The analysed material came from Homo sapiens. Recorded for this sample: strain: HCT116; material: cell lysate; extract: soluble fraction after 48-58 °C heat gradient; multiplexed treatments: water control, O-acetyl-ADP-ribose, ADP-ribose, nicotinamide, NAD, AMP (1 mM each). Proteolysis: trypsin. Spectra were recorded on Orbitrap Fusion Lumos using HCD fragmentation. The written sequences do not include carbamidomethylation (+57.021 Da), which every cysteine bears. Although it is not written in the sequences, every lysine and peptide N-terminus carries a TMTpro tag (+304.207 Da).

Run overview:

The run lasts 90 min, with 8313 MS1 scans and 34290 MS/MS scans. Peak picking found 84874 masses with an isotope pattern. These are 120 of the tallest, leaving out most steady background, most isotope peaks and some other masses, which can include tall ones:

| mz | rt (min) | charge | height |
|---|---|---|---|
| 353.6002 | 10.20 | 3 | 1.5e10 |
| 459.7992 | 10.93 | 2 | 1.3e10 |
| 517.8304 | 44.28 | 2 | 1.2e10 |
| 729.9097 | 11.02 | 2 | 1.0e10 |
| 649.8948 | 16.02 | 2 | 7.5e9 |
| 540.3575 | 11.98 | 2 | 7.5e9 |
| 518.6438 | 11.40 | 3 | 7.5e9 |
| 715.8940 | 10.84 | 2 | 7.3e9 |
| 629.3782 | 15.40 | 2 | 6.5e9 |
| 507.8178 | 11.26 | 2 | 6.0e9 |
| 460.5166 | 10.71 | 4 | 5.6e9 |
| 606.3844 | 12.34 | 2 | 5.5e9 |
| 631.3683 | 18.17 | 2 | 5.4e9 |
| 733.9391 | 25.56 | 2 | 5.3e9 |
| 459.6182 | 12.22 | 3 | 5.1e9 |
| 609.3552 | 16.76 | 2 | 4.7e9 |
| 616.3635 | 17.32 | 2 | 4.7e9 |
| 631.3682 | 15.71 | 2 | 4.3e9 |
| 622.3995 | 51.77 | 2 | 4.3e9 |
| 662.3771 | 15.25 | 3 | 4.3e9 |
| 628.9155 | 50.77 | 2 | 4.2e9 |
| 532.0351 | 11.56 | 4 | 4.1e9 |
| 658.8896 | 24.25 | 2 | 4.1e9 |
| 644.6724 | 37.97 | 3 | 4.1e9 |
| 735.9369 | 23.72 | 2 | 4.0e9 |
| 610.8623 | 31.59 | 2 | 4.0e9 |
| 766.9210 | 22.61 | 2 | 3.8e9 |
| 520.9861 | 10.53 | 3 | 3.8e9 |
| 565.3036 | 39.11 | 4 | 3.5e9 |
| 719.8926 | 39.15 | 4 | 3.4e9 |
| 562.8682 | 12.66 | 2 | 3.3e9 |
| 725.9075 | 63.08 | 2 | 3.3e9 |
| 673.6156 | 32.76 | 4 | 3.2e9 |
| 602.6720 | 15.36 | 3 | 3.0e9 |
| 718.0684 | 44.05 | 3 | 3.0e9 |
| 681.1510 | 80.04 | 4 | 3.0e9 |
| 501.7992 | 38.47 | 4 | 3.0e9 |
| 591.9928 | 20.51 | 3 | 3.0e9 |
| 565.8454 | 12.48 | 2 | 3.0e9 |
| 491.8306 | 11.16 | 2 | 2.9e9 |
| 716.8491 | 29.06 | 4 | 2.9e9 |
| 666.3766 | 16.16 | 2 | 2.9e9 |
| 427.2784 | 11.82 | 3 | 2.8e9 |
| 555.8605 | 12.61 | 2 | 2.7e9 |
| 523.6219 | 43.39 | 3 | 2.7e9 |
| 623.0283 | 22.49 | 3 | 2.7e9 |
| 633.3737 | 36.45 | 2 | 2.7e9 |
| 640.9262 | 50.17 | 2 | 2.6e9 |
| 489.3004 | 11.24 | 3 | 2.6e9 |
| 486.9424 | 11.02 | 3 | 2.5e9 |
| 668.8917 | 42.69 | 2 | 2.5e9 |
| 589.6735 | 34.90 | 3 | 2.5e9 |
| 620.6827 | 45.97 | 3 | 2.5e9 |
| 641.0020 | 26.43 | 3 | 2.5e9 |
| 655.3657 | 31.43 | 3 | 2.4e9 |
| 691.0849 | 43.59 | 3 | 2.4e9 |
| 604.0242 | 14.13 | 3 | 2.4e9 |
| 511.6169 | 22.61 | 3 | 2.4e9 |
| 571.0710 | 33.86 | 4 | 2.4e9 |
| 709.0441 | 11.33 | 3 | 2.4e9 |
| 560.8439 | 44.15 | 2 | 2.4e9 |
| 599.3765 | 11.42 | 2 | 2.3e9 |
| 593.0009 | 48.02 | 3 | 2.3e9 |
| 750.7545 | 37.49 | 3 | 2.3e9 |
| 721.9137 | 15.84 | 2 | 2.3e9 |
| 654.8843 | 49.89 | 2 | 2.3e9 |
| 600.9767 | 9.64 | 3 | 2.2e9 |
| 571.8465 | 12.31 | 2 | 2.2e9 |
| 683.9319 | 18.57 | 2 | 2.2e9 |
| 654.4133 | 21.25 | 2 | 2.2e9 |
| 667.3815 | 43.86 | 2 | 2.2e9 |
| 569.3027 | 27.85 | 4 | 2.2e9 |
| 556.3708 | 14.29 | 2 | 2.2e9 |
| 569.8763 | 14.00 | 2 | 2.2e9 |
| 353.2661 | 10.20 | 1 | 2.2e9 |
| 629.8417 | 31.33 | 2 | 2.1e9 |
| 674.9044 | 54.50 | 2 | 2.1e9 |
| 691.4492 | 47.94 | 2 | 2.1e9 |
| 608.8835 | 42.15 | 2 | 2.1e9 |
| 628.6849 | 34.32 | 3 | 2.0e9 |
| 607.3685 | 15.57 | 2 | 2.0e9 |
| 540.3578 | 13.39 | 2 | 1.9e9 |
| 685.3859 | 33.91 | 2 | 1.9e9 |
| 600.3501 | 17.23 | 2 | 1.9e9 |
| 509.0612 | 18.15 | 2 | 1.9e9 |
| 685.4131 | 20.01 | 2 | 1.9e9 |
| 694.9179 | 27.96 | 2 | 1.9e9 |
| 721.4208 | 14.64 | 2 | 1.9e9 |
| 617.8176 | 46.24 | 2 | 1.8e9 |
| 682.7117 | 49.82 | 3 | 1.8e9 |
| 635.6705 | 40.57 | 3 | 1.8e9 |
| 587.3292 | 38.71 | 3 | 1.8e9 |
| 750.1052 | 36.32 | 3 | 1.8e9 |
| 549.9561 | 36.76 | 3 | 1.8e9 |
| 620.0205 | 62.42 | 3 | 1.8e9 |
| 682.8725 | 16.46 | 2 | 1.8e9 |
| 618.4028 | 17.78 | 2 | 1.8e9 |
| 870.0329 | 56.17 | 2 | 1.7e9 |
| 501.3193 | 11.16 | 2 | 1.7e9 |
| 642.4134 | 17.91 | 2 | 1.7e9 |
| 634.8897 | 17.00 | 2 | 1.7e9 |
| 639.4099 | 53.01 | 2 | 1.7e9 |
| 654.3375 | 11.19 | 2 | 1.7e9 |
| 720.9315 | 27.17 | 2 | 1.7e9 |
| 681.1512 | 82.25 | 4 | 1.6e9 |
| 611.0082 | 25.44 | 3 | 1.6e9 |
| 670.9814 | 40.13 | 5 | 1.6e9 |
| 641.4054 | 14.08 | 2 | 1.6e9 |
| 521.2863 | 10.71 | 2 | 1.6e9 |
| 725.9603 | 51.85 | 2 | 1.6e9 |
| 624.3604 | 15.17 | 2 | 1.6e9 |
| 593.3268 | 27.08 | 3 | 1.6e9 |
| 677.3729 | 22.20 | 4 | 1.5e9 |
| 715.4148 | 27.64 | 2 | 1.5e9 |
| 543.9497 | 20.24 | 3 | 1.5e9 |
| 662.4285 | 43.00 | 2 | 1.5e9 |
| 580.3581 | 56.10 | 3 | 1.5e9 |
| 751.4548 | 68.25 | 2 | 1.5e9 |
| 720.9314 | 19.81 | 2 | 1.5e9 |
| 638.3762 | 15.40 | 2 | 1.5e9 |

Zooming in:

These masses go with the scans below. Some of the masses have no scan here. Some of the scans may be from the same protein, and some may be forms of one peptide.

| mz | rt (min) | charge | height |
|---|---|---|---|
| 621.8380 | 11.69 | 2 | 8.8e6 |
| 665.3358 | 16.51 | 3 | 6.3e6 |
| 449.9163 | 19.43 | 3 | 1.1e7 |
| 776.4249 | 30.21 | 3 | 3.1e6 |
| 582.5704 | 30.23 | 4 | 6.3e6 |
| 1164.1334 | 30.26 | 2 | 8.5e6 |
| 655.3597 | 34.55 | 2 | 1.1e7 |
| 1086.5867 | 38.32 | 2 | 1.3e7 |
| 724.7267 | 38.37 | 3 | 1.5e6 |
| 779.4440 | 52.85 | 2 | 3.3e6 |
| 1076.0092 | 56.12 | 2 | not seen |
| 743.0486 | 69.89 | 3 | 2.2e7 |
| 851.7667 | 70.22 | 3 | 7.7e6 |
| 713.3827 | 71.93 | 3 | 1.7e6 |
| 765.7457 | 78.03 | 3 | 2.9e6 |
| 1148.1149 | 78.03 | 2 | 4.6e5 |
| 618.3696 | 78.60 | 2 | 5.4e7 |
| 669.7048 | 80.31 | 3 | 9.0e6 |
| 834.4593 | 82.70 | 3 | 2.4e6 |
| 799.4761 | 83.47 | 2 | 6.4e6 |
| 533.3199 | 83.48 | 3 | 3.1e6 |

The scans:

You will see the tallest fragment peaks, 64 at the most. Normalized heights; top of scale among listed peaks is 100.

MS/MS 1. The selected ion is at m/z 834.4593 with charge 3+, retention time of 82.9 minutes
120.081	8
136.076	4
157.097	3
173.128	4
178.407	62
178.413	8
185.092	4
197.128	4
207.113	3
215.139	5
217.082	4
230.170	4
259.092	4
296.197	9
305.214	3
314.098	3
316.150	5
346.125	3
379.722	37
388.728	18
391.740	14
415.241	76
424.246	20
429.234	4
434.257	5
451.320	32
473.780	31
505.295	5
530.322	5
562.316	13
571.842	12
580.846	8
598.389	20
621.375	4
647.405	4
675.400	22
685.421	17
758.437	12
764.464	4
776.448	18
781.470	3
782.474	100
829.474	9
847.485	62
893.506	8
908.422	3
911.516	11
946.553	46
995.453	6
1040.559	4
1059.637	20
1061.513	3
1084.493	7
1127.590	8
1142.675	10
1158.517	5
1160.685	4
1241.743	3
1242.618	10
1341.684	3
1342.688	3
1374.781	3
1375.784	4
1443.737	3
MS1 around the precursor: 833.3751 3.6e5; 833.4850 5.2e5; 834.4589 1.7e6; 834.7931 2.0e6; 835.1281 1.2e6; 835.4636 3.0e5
Peptide candidates:
1. EAGITAVLTVDSEEPSFK, confident
Protein: Dual specificity protein phosphatase 12 (DUSP12, Q9UNI6)
Annotated peaks:
451.320	y1
598.389	y2
685.421	y3
782.474	y4
391.740	y4^2+
911.516	y5
1040.559	y6
1127.590	y7
1242.618	y8
1341.684	y9
434.257	b1
505.295	b2
562.316	b3
675.400	b4
776.448	b5
847.485	b6
946.553	b7
1059.637	b8
1160.685	b9
1374.781	b11
764.464	y4-H2O
893.506	y5-H2O
758.437	b5-H2O
829.474	b6-H2O
1142.675	b9-H2O
1241.743	b10-H2O
647.405	a4
157.097	PS-CO internal
185.092	PS internal
197.128	IT-H2O internal
215.139	IT internal
217.082	SE internal
259.092	EE internal
316.150	TVD internal
346.125	SEE internal
429.234	LTVD internal
120.081	F immonium
305.214	intact tag
1342.688	y9 iso1
1375.784	b11 iso1

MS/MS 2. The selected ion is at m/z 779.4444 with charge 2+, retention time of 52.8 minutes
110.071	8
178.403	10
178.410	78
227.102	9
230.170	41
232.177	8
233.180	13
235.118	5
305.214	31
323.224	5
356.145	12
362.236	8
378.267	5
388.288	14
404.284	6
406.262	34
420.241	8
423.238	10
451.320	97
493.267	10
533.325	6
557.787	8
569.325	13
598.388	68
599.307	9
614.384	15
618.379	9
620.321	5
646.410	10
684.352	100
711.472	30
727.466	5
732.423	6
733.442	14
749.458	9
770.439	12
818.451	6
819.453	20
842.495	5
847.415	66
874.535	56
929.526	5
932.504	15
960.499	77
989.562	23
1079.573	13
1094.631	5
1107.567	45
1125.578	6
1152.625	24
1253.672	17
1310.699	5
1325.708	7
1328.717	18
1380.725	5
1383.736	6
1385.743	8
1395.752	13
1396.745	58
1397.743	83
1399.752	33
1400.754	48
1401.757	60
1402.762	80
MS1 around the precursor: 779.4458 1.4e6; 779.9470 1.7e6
Peptide candidates:
1. TYDYLFK, confident
Protein: Ras-related protein Rab-8A (RAB8A, P61006) (or a close relative)
Annotated peaks:
451.320	y1
598.388	y2
711.472	y3
874.535	y4
989.562	y5
1152.625	y6
406.262	b1
569.325	b2
684.352	b3
847.415	b4
960.499	b5
1107.567	b6
378.267	a1
932.504	a5
1079.573	a6
770.439	precursor-H2O^2+
305.214	intact tag

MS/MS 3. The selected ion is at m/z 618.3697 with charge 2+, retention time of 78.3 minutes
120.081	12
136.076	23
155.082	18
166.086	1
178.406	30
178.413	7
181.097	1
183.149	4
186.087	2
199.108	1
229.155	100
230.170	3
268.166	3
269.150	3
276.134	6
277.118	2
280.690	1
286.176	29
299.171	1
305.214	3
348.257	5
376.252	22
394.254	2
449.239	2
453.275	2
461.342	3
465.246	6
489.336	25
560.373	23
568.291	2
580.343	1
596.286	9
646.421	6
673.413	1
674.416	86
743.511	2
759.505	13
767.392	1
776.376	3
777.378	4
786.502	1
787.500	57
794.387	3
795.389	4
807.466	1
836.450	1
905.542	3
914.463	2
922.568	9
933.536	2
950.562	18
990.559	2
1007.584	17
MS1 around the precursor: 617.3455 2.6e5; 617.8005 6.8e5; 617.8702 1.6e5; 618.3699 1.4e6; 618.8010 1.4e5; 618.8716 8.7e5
Peptide candidates:
1. AIANLYGPL, confident
Protein: Ran GTPase-activating protein 1 (RANGAP1, P46060)
Annotated peaks:
229.155	y2
286.176	y3
449.239	y4
376.252	b1
489.336	b2
560.373	b3
674.416	b4
787.500	b5
950.562	b6
1007.584	b7
268.166	y3-H2O
933.536	b6-NH3
990.559	b7-NH3
348.257	a1
461.342	a2
646.421	a4
759.505	a5
922.568	a6
155.082	GP internal
186.087	AN internal
299.171	IAN internal
136.076	Y immonium
305.214	intact tag

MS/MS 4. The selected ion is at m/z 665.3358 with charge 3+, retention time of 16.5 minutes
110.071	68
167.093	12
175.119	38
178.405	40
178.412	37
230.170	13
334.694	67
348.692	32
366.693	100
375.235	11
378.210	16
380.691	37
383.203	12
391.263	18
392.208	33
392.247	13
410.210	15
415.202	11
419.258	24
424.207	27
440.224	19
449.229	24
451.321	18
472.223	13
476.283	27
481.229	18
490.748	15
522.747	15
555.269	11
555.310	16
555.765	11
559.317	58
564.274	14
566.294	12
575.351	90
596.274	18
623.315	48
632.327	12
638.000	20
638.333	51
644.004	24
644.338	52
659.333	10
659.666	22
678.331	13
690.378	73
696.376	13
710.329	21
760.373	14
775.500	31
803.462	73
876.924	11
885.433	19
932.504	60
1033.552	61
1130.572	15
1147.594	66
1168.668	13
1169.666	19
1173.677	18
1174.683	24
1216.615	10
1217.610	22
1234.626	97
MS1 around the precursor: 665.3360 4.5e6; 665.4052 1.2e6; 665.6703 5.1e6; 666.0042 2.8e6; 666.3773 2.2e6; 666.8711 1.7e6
Peptide candidates:
1. NM[+15.9949]GHSNTEIDVTSLR, confident
Protein: S-adenosylhomocysteine hydrolase-like protein 1 (AHCYL1, O43865)
Annotated peaks:
175.119	y1
375.235	y3
476.283	y4
575.351	y5
690.378	y6
803.462	y7
932.504	y8
1033.552	y9
1147.594	y10
1234.626	y11
419.258	b1
566.294	b2
623.315	b3
760.373	b4
380.691	b4^2+
424.207	b5^2+
481.229	b6^2+
596.274	b8^2+
710.329	b10^2+
1130.572	y10-NH3
1216.615	y11-H2O
1217.610	y11-NH3
559.317	b3-CH4SO
696.376	b4-CH4SO
415.202	b5-H2O^2+
472.223	b6-H2O^2+
522.747	b7-H2O^2+
391.263	a1
644.004	precursor-CH4SO^3+
659.333	precursor-H2O^3+
659.666	precursor-NH3^3+
110.071	H immonium
644.338	precursor-CH4SO^3+ iso1

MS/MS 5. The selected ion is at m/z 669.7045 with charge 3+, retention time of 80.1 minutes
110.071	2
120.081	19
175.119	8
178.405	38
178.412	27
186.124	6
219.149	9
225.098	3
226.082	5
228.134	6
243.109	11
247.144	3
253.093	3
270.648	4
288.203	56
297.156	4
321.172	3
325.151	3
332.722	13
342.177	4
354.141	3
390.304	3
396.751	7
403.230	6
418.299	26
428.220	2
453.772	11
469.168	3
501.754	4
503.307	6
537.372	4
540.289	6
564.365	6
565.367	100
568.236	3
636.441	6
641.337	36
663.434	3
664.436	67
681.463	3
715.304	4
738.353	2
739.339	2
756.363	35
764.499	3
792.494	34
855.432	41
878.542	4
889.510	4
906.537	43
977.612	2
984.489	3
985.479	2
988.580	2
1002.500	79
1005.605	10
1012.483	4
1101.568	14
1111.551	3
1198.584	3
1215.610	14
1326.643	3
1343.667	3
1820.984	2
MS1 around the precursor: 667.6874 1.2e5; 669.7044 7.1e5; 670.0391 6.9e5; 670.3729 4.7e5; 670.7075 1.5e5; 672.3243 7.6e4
Peptide candidates:
1. LFVQNVFVDTHDLR, confident
Protein: Histone-lysine N-methyltransferase SETDB1 (SETDB1, Q15047)
Annotated peaks:
175.119	y1
288.203	y2
403.230	y3
540.289	y4
270.648	y4^2+
641.337	y5
321.172	y5^2+
756.363	y6
855.432	y7
428.220	y7^2+
1002.500	y8
501.754	y8^2+
1101.568	y9
1215.610	y10
1343.667	y11
418.299	b1
565.367	b2
664.436	b3
792.494	b4
906.537	b5
1005.605	b6
738.353	y6-H2O
739.339	y6-NH3
984.489	y8-H2O
985.479	y8-NH3
1198.584	y10-NH3
1326.643	y11-NH3
889.510	b5-NH3
988.580	b6-NH3
390.304	a1
537.372	a2
636.441	a3
764.499	a4
878.542	a5
977.612	a6
219.149	FV-CO internal
225.098	HD-CO internal
228.134	VQ internal
243.109	QN internal
247.144	FV internal
253.093	HD internal
342.177	VQN internal
354.141	DTH internal
469.168	DTHD internal
110.071	H immonium
120.081	F immonium

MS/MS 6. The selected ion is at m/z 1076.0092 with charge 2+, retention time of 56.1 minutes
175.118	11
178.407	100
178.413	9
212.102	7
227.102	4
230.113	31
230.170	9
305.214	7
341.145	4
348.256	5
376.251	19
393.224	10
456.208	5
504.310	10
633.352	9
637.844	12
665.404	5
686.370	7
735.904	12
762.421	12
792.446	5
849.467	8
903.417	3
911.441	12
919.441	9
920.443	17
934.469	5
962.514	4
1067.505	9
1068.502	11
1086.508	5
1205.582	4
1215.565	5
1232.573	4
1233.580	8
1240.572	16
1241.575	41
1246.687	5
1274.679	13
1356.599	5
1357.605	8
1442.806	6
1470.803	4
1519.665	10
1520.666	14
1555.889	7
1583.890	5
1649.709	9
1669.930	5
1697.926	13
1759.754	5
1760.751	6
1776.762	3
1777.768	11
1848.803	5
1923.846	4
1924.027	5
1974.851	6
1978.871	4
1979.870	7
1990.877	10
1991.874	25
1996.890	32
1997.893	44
Peptide candidates:
1. AQEYDSSFPNWEFAR, confident
Protein: Kinesin-like protein KIF2C (KIF2C, Q99661)
Annotated peaks:
175.118	y1
393.224	y3
919.441	y7
1240.572	y10
376.251	b1
504.310	b2
633.352	b3
911.441	b5
1232.573	b8
348.256	a1
305.214	intact tag

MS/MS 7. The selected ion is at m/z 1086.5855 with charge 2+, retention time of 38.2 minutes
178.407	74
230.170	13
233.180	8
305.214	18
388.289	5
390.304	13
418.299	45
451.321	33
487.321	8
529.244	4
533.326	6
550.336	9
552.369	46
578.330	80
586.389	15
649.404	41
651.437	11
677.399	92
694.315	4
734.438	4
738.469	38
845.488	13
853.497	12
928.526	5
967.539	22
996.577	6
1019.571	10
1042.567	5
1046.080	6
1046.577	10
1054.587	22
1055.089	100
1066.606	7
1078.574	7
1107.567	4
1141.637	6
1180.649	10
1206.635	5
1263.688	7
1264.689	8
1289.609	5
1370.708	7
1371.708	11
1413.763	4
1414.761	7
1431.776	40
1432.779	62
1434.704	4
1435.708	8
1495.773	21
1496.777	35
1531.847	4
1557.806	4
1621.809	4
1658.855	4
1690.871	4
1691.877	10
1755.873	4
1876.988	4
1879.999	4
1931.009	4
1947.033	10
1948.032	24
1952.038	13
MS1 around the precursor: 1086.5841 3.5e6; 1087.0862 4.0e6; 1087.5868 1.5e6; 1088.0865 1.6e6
Peptide candidates:
1. LCVPAM[+15.9949]NVNDSVTK, confident
Protein: S-adenosylhomocysteine hydrolase-like protein 1 (AHCYL1, O43865) (or a close relative)
Annotated peaks:
451.321	y1
552.369	y2
651.437	y3
738.469	y4
853.497	y5
967.539	y6
1066.606	y7
1180.649	y8
1495.773	y11
418.299	b1
578.330	b2
677.399	b3
845.488	b5
1434.704	b10
1263.688	y9-CH4SO
1431.776	y11-CH4SO
1690.871	y13-CH4SO
928.526	b6-CH4SO
1042.567	b7-CH4SO
1141.637	b8-CH4SO
1370.708	b10-CH4SO
390.304	a1
550.336	a2
649.404	a3
1054.587	precursor-CH4SO^2+
529.244	PAM[+15.9949]NV internal
305.214	intact tag
1264.689	y9-CH4SO iso1
1371.708	b10-CH4SO iso1
1432.779	y11-CH4SO iso1
1496.777	y11 iso1

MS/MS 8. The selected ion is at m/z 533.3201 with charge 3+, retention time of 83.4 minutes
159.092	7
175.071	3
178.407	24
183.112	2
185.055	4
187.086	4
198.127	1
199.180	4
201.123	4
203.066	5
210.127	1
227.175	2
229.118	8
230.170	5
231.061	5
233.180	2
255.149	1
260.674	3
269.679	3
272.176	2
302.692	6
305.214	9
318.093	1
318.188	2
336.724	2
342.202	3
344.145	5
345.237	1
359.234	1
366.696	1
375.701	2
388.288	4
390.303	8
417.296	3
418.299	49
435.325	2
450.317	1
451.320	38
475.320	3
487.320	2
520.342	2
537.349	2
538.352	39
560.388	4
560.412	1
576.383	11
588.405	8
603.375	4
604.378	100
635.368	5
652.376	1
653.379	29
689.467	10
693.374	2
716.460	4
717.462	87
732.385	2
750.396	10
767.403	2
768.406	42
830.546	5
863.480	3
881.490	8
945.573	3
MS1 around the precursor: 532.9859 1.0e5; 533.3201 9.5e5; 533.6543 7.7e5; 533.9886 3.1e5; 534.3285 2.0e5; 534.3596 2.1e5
Peptide candidates:
1. LWLLDDSK, confident
Protein: SH2/SH3 adapter protein NCK1 (NCK1, P16333) (or a close relative)
Annotated peaks:
451.320	y1
538.352	y2
269.679	y2^2+
653.379	y3
768.406	y4
881.490	y5
418.299	b1
604.378	b2
717.462	b3
830.546	b4
945.573	b5
520.342	y2-H2O
260.674	y2-H2O^2+
635.368	y3-H2O
318.188	y3-H2O^2+
750.396	y4-H2O
375.701	y4-H2O^2+
863.480	y5-H2O
390.303	a1
576.383	a2
689.467	a3
175.071	DS-CO internal
185.055	DS-H2O internal
199.180	LL-CO internal
201.123	LD-CO internal
203.066	DS internal
227.175	LL internal
229.118	LD internal
231.061	DD internal
318.093	DDS internal
342.202	LLD internal
344.145	LDD internal
159.092	W immonium
305.214	intact tag

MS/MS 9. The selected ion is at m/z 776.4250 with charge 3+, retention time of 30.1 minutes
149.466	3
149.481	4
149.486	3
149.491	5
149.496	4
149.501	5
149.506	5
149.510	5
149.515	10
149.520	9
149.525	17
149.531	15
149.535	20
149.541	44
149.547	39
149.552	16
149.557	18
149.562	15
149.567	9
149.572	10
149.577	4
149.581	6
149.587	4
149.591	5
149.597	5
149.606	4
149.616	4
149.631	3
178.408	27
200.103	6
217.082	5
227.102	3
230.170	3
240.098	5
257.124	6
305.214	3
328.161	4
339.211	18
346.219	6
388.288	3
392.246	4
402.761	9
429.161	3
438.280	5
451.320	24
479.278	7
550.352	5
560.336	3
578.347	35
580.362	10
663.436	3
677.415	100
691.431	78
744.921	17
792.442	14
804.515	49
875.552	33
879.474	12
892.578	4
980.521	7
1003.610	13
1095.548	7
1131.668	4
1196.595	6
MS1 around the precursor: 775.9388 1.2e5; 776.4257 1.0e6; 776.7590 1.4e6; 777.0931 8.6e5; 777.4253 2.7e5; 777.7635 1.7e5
Peptide candidates:
1. SSVLIAQQTDTSDPEK, confident
Protein: Ran GTPase-activating protein 1 (RANGAP1, P46060)
Annotated peaks:
451.320	y1
580.362	y2
677.415	y3
339.211	y3^2+
792.442	y4
879.474	y5
980.521	y6
1095.548	y7
1196.595	y8
392.246	b1
479.278	b2
578.347	b3
691.431	b4
804.515	b5
875.552	b6
1003.610	b7
1131.668	b8
560.336	b3-H2O
550.352	a3
663.436	a4
200.103	AQ internal
217.082	TD internal
227.102	PE internal
257.124	QQ internal
328.161	AQQ internal
429.161	SDPE internal
305.214	intact tag

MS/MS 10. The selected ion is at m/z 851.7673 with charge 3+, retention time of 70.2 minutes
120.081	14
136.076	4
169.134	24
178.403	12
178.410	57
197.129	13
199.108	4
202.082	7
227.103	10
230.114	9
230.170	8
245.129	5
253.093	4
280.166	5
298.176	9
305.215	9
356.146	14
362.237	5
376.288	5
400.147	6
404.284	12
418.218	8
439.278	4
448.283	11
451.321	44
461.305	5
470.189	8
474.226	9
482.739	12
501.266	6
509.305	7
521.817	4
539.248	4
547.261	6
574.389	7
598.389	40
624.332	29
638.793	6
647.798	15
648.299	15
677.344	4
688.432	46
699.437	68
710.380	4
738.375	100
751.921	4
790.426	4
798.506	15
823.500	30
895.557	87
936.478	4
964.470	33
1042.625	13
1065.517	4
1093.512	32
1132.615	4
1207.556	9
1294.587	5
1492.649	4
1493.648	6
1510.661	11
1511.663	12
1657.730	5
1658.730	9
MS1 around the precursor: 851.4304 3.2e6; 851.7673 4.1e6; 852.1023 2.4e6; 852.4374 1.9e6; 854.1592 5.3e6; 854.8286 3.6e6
Peptide candidates:
1. GFDNPEENSSEFPVTFK as its M+1 isotope, confident
Protein: MAX gene-associated protein (MGA, Q8IWI9)
Annotated peaks:
451.321	y1
598.389	y2
699.437	y3
798.506	y4
895.557	y5
448.283	y5^2+
1042.625	y6
521.817	y6^2+
362.237	b1
509.305	b2
624.332	b3
738.375	b4
964.470	b6
1093.512	b7
1207.556	b8
1294.587	b9
1510.661	b11
1657.730	b12
439.278	y5-H2O^2+
1492.649	b11-H2O
1493.648	b11-NH3
710.380	a4
936.478	a6
1065.517	a7
169.134	PV-CO internal
197.129	PV internal
199.108	PE-CO internal
202.082	NS internal
227.103	PE internal
245.129	FP internal
280.166	PVT-H2O internal
298.176	PVT internal
356.146	PEE internal
470.189	NPEE internal
120.081	F immonium
305.215	intact tag
1511.663	b11 iso1
1658.730	b12 iso1

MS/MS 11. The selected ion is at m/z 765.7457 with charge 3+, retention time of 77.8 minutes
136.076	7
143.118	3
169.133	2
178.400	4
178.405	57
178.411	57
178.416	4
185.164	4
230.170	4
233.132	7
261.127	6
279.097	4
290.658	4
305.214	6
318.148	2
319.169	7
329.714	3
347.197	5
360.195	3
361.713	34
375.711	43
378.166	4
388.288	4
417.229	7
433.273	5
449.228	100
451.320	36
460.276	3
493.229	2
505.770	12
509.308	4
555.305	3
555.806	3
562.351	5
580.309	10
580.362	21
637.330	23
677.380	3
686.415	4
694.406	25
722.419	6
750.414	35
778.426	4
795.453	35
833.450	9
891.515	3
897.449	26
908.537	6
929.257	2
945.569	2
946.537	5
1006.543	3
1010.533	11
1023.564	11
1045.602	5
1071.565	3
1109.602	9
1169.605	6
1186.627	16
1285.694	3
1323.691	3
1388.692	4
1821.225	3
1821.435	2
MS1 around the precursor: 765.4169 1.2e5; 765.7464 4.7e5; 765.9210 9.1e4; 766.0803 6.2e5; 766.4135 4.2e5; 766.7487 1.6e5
Peptide candidates:
1. GAM[+15.9949]GIM[+15.9949]LVYDITNEK, confident
Protein: Ras-related protein Rab-8A (RAB8A, P61006) (or a close relative)
Annotated peaks:
451.320	y1
580.362	y2
694.406	y3
795.453	y4
908.537	y5
1023.564	y6
1186.627	y7
1285.694	y8
433.273	b2
580.309	b3
637.330	b4
750.414	b5
897.449	b6
1010.533	b7
1109.602	b8
562.351	y2-H2O
677.380	y3-NH3
778.426	y4-NH3
891.515	y5-NH3
1006.543	y6-NH3
1169.605	y7-NH3
686.415	b5-CH4SO
833.450	b6-CH4SO
946.537	b7-CH4SO
1045.602	b8-CH4SO
1323.691	b10-CH4SO
722.419	a5
233.132	IM[+15.9949]-CO internal
261.127	IM[+15.9949] internal
279.097	YD internal
318.148	M[+15.9949]GI internal
360.195	M[+15.9949]LV internal
378.166	VYD internal
493.229	YDIT internal
136.076	Y immonium
305.214	intact tag

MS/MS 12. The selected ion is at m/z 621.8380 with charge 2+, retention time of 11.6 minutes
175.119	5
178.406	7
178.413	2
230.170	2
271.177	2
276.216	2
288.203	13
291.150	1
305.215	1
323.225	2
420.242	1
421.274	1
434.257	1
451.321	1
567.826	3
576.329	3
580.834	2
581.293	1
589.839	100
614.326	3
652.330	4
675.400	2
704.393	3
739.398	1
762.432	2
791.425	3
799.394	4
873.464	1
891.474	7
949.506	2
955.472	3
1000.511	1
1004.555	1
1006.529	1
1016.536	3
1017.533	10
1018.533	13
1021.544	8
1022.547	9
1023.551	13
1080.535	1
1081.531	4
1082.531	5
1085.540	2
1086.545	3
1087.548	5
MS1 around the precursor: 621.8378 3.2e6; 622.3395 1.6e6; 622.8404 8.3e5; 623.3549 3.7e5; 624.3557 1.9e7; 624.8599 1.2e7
Peptide candidates:
1. M[+15.9949]STVSELR, probable
Protein: Kinesin-like protein KIF2C (KIF2C, Q99661)
Annotated peaks:
175.119	y1
288.203	y2
704.393	y6
791.425	y7
739.398	b4
955.472	b6
271.177	y2-NH3
576.329	b3-CH4SO
675.400	b4-CH4SO
762.432	b5-CH4SO
891.474	b6-CH4SO
1004.555	b7-CH4SO
589.839	precursor-CH4SO^2+
305.215	intact tag

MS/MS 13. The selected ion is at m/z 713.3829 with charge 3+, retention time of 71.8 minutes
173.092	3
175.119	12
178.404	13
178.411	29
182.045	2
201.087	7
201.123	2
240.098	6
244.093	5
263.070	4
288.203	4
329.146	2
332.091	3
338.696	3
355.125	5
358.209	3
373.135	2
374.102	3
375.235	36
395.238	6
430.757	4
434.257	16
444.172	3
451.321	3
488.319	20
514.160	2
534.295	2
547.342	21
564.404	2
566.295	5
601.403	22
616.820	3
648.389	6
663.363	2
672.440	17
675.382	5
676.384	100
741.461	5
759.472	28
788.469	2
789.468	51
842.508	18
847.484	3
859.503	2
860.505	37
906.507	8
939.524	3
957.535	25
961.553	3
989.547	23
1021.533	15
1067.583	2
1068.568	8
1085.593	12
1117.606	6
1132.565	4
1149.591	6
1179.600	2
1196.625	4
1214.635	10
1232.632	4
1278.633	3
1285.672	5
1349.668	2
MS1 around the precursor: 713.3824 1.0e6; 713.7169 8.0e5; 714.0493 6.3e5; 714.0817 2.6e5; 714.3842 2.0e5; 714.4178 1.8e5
Peptide candidates:
1. EIEIAEQDM[+15.9949]SALISLR, confident
Protein: S-adenosylhomocysteine hydrolase-like protein 1 (AHCYL1, O43865)
Annotated peaks:
175.119	y1
288.203	y2
375.235	y3
488.319	y4
601.403	y5
672.440	y6
759.472	y7
906.507	y8
1021.533	y9
1149.591	y10
1278.633	y11
1349.668	y12
434.257	b1
547.342	b2
676.384	b3
789.468	b4
860.505	b5
989.547	b6
1117.606	b7
1232.632	b8
358.209	y3-NH3
741.461	y7-H2O
842.508	y8-CH4SO
957.535	y9-CH4SO
1085.593	y10-CH4SO
1132.565	y10-NH3
566.295	y10-H2O^2+
1214.635	y11-CH4SO
1285.672	y12-CH4SO
648.389	a3
961.553	a6
173.092	AE-CO internal
201.087	AE internal
201.123	IS internal
244.093	QD internal
263.070	DM[+15.9949] internal
329.146	AEQ internal
355.125	EQD-H2O internal
373.135	EQD internal
444.172	AEQD internal

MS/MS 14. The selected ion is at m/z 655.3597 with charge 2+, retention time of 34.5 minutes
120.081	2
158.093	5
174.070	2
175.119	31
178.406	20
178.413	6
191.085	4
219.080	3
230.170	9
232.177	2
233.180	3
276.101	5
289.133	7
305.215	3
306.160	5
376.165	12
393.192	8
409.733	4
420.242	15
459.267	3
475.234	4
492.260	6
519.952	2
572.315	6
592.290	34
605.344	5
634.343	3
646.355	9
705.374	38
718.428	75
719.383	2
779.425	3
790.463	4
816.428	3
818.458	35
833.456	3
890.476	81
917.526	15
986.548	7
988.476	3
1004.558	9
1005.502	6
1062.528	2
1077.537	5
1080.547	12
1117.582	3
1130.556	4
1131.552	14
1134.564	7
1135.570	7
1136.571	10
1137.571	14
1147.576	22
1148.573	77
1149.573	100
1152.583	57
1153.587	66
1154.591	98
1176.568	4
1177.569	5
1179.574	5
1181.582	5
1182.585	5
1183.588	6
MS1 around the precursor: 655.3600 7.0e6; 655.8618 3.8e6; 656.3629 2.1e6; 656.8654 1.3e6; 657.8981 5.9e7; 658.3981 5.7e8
Peptide candidates:
1. DGDLIVSMR, confident
Protein: Histone-lysine N-methyltransferase SETDB1 (SETDB1, Q15047)
Annotated peaks:
175.119	y1
306.160	y2
393.192	y3
492.260	y4
605.344	y5
718.428	y6
833.456	y7
890.476	y8
420.242	b1
592.290	b3
705.374	b4
818.458	b5
917.526	b6
1004.558	b7
158.093	y1-NH3
289.133	y2-NH3
376.165	y3-NH3
475.234	y4-NH3
816.428	y7-NH3
986.548	b7-H2O
1117.582	b8-H2O
790.463	a5
646.355	precursor-H2O^2+
305.215	intact tag

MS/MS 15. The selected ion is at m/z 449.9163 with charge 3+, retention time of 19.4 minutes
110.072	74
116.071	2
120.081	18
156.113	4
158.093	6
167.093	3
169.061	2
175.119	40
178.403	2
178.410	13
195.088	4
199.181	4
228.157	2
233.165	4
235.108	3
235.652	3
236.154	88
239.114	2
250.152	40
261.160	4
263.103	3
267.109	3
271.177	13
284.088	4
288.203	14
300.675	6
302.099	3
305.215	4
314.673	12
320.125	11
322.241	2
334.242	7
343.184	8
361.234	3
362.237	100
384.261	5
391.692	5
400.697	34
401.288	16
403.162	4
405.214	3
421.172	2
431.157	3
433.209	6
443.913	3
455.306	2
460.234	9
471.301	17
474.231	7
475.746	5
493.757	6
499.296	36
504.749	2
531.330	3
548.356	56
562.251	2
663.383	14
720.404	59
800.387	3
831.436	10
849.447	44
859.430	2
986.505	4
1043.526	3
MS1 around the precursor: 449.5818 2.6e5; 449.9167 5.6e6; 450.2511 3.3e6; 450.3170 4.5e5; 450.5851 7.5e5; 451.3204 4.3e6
Peptide candidates:
1. GHEGDFLIR, confident
Protein: SH2/SH3 adapter protein NCK1 (NCK1, P16333)
Annotated peaks:
175.119	y1
288.203	y2
401.288	y3
548.356	y4
663.383	y5
720.404	y6
849.447	y7
986.505	y8
493.757	y8^2+
362.237	b1
499.296	b2
250.152	b2^2+
314.673	b3^2+
343.184	b4^2+
800.387	b5
400.697	b5^2+
474.231	b6^2+
158.093	y1-NH3
271.177	y2-NH3
384.261	y3-NH3
531.330	y4-NH3
831.436	y7-H2O
391.692	b5-H2O^2+
334.242	a1
471.301	a2
443.913	precursor-H2O^3+
233.165	FL-CO internal
235.108	DF-CO internal
239.114	HE-CO internal
261.160	FL internal
263.103	DF internal
267.109	HE internal
284.088	EGD-H2O internal
302.099	EGD internal
320.125	GDF internal
433.209	GDFL internal
110.072	H immonium
120.081	F immonium
305.215	intact tag

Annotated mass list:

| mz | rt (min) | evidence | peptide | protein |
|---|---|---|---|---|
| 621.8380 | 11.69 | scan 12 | M[+15.9949]STVSELR | KIF2C |
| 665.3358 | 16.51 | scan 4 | NM[+15.9949]GHSNTEIDVTSLR | AHCYL1 |
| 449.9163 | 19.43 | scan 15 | GHEGDFLIR | NCK1 |
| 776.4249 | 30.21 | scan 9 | SSVLIAQQTDTSDPEK | RANGAP1 |
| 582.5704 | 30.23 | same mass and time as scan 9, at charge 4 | SSVLIAQQTDTSDPEK | RANGAP1 |
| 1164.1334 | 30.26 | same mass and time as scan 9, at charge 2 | SSVLIAQQTDTSDPEK | RANGAP1 |
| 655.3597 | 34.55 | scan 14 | DGDLIVSMR | SETDB1 |
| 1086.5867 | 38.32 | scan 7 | LCVPAM[+15.9949]NVNDSVTK | AHCYL1 (or a close relative) |
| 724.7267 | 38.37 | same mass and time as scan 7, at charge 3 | LCVPAM[+15.9949]NVNDSVTK | AHCYL1 (or a close relative) |
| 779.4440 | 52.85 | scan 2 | TYDYLFK | RAB8A (or a close relative) |
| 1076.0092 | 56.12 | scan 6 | AQEYDSSFPNWEFAR | KIF2C |
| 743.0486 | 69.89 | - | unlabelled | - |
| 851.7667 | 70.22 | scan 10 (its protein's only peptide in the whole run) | GFDNPEENSSEFPVTFK as its M+1 isotope | MGA (rests on one peptide) |
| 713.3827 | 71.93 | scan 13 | EIEIAEQDM[+15.9949]SALISLR | AHCYL1 |
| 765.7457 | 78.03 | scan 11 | GAM[+15.9949]GIM[+15.9949]LVYDITNEK | RAB8A (or a close relative) |
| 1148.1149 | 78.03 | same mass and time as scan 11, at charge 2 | GAM[+15.9949]GIM[+15.9949]LVYDITNEK | RAB8A (or a close relative) |
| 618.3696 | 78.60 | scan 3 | AIANLYGPL | RANGAP1 |
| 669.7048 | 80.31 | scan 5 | LFVQNVFVDTHDLR | SETDB1 |
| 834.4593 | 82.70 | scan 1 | EAGITAVLTVDSEEPSFK | DUSP12 |
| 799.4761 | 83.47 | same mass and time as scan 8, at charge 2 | LWLLDDSK | NCK1 (or a close relative) |
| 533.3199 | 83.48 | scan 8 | LWLLDDSK | NCK1 (or a close relative) |

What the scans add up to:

- Scans 2 and 11: 2 peptides of Ras-related protein Rab-8A (RAB8A, P61006). These scans cover residues 4-10 and 80-94 of its 207 residues. Each could also come from a close relative.
- Scans 3 and 9: 2 peptides of Ran GTPase-activating protein 1 (RANGAP1, P46060). These scans cover residues 453-468 and 531-539 of its 587 residues.
- Scans 4, 7 and 13: 3 peptides of S-adenosylhomocysteine hydrolase-like protein 1 (AHCYL1, O43865). These scans cover residues 119-134, 271-284 and 396-410 of its 530 residues. 1 of the peptides could also come from a close relative.
- Scans 5 and 14: 2 peptides of Histone-lysine N-methyltransferase SETDB1 (SETDB1, Q15047). These scans cover residues 195-203 and 1230-1243 of its 1291 residues.
- Scans 6 and 12: 2 peptides of Kinesin-like protein KIF2C (KIF2C, Q99661). These scans cover residues 114-121 and 220-234 of its 725 residues.
- Scans 8 and 15: 2 peptides of SH2/SH3 adapter protein NCK1 (NCK1, P16333). These scans cover residues 29-36 and 300-308 of its 377 residues. 1 of the peptides could also come from a close relative.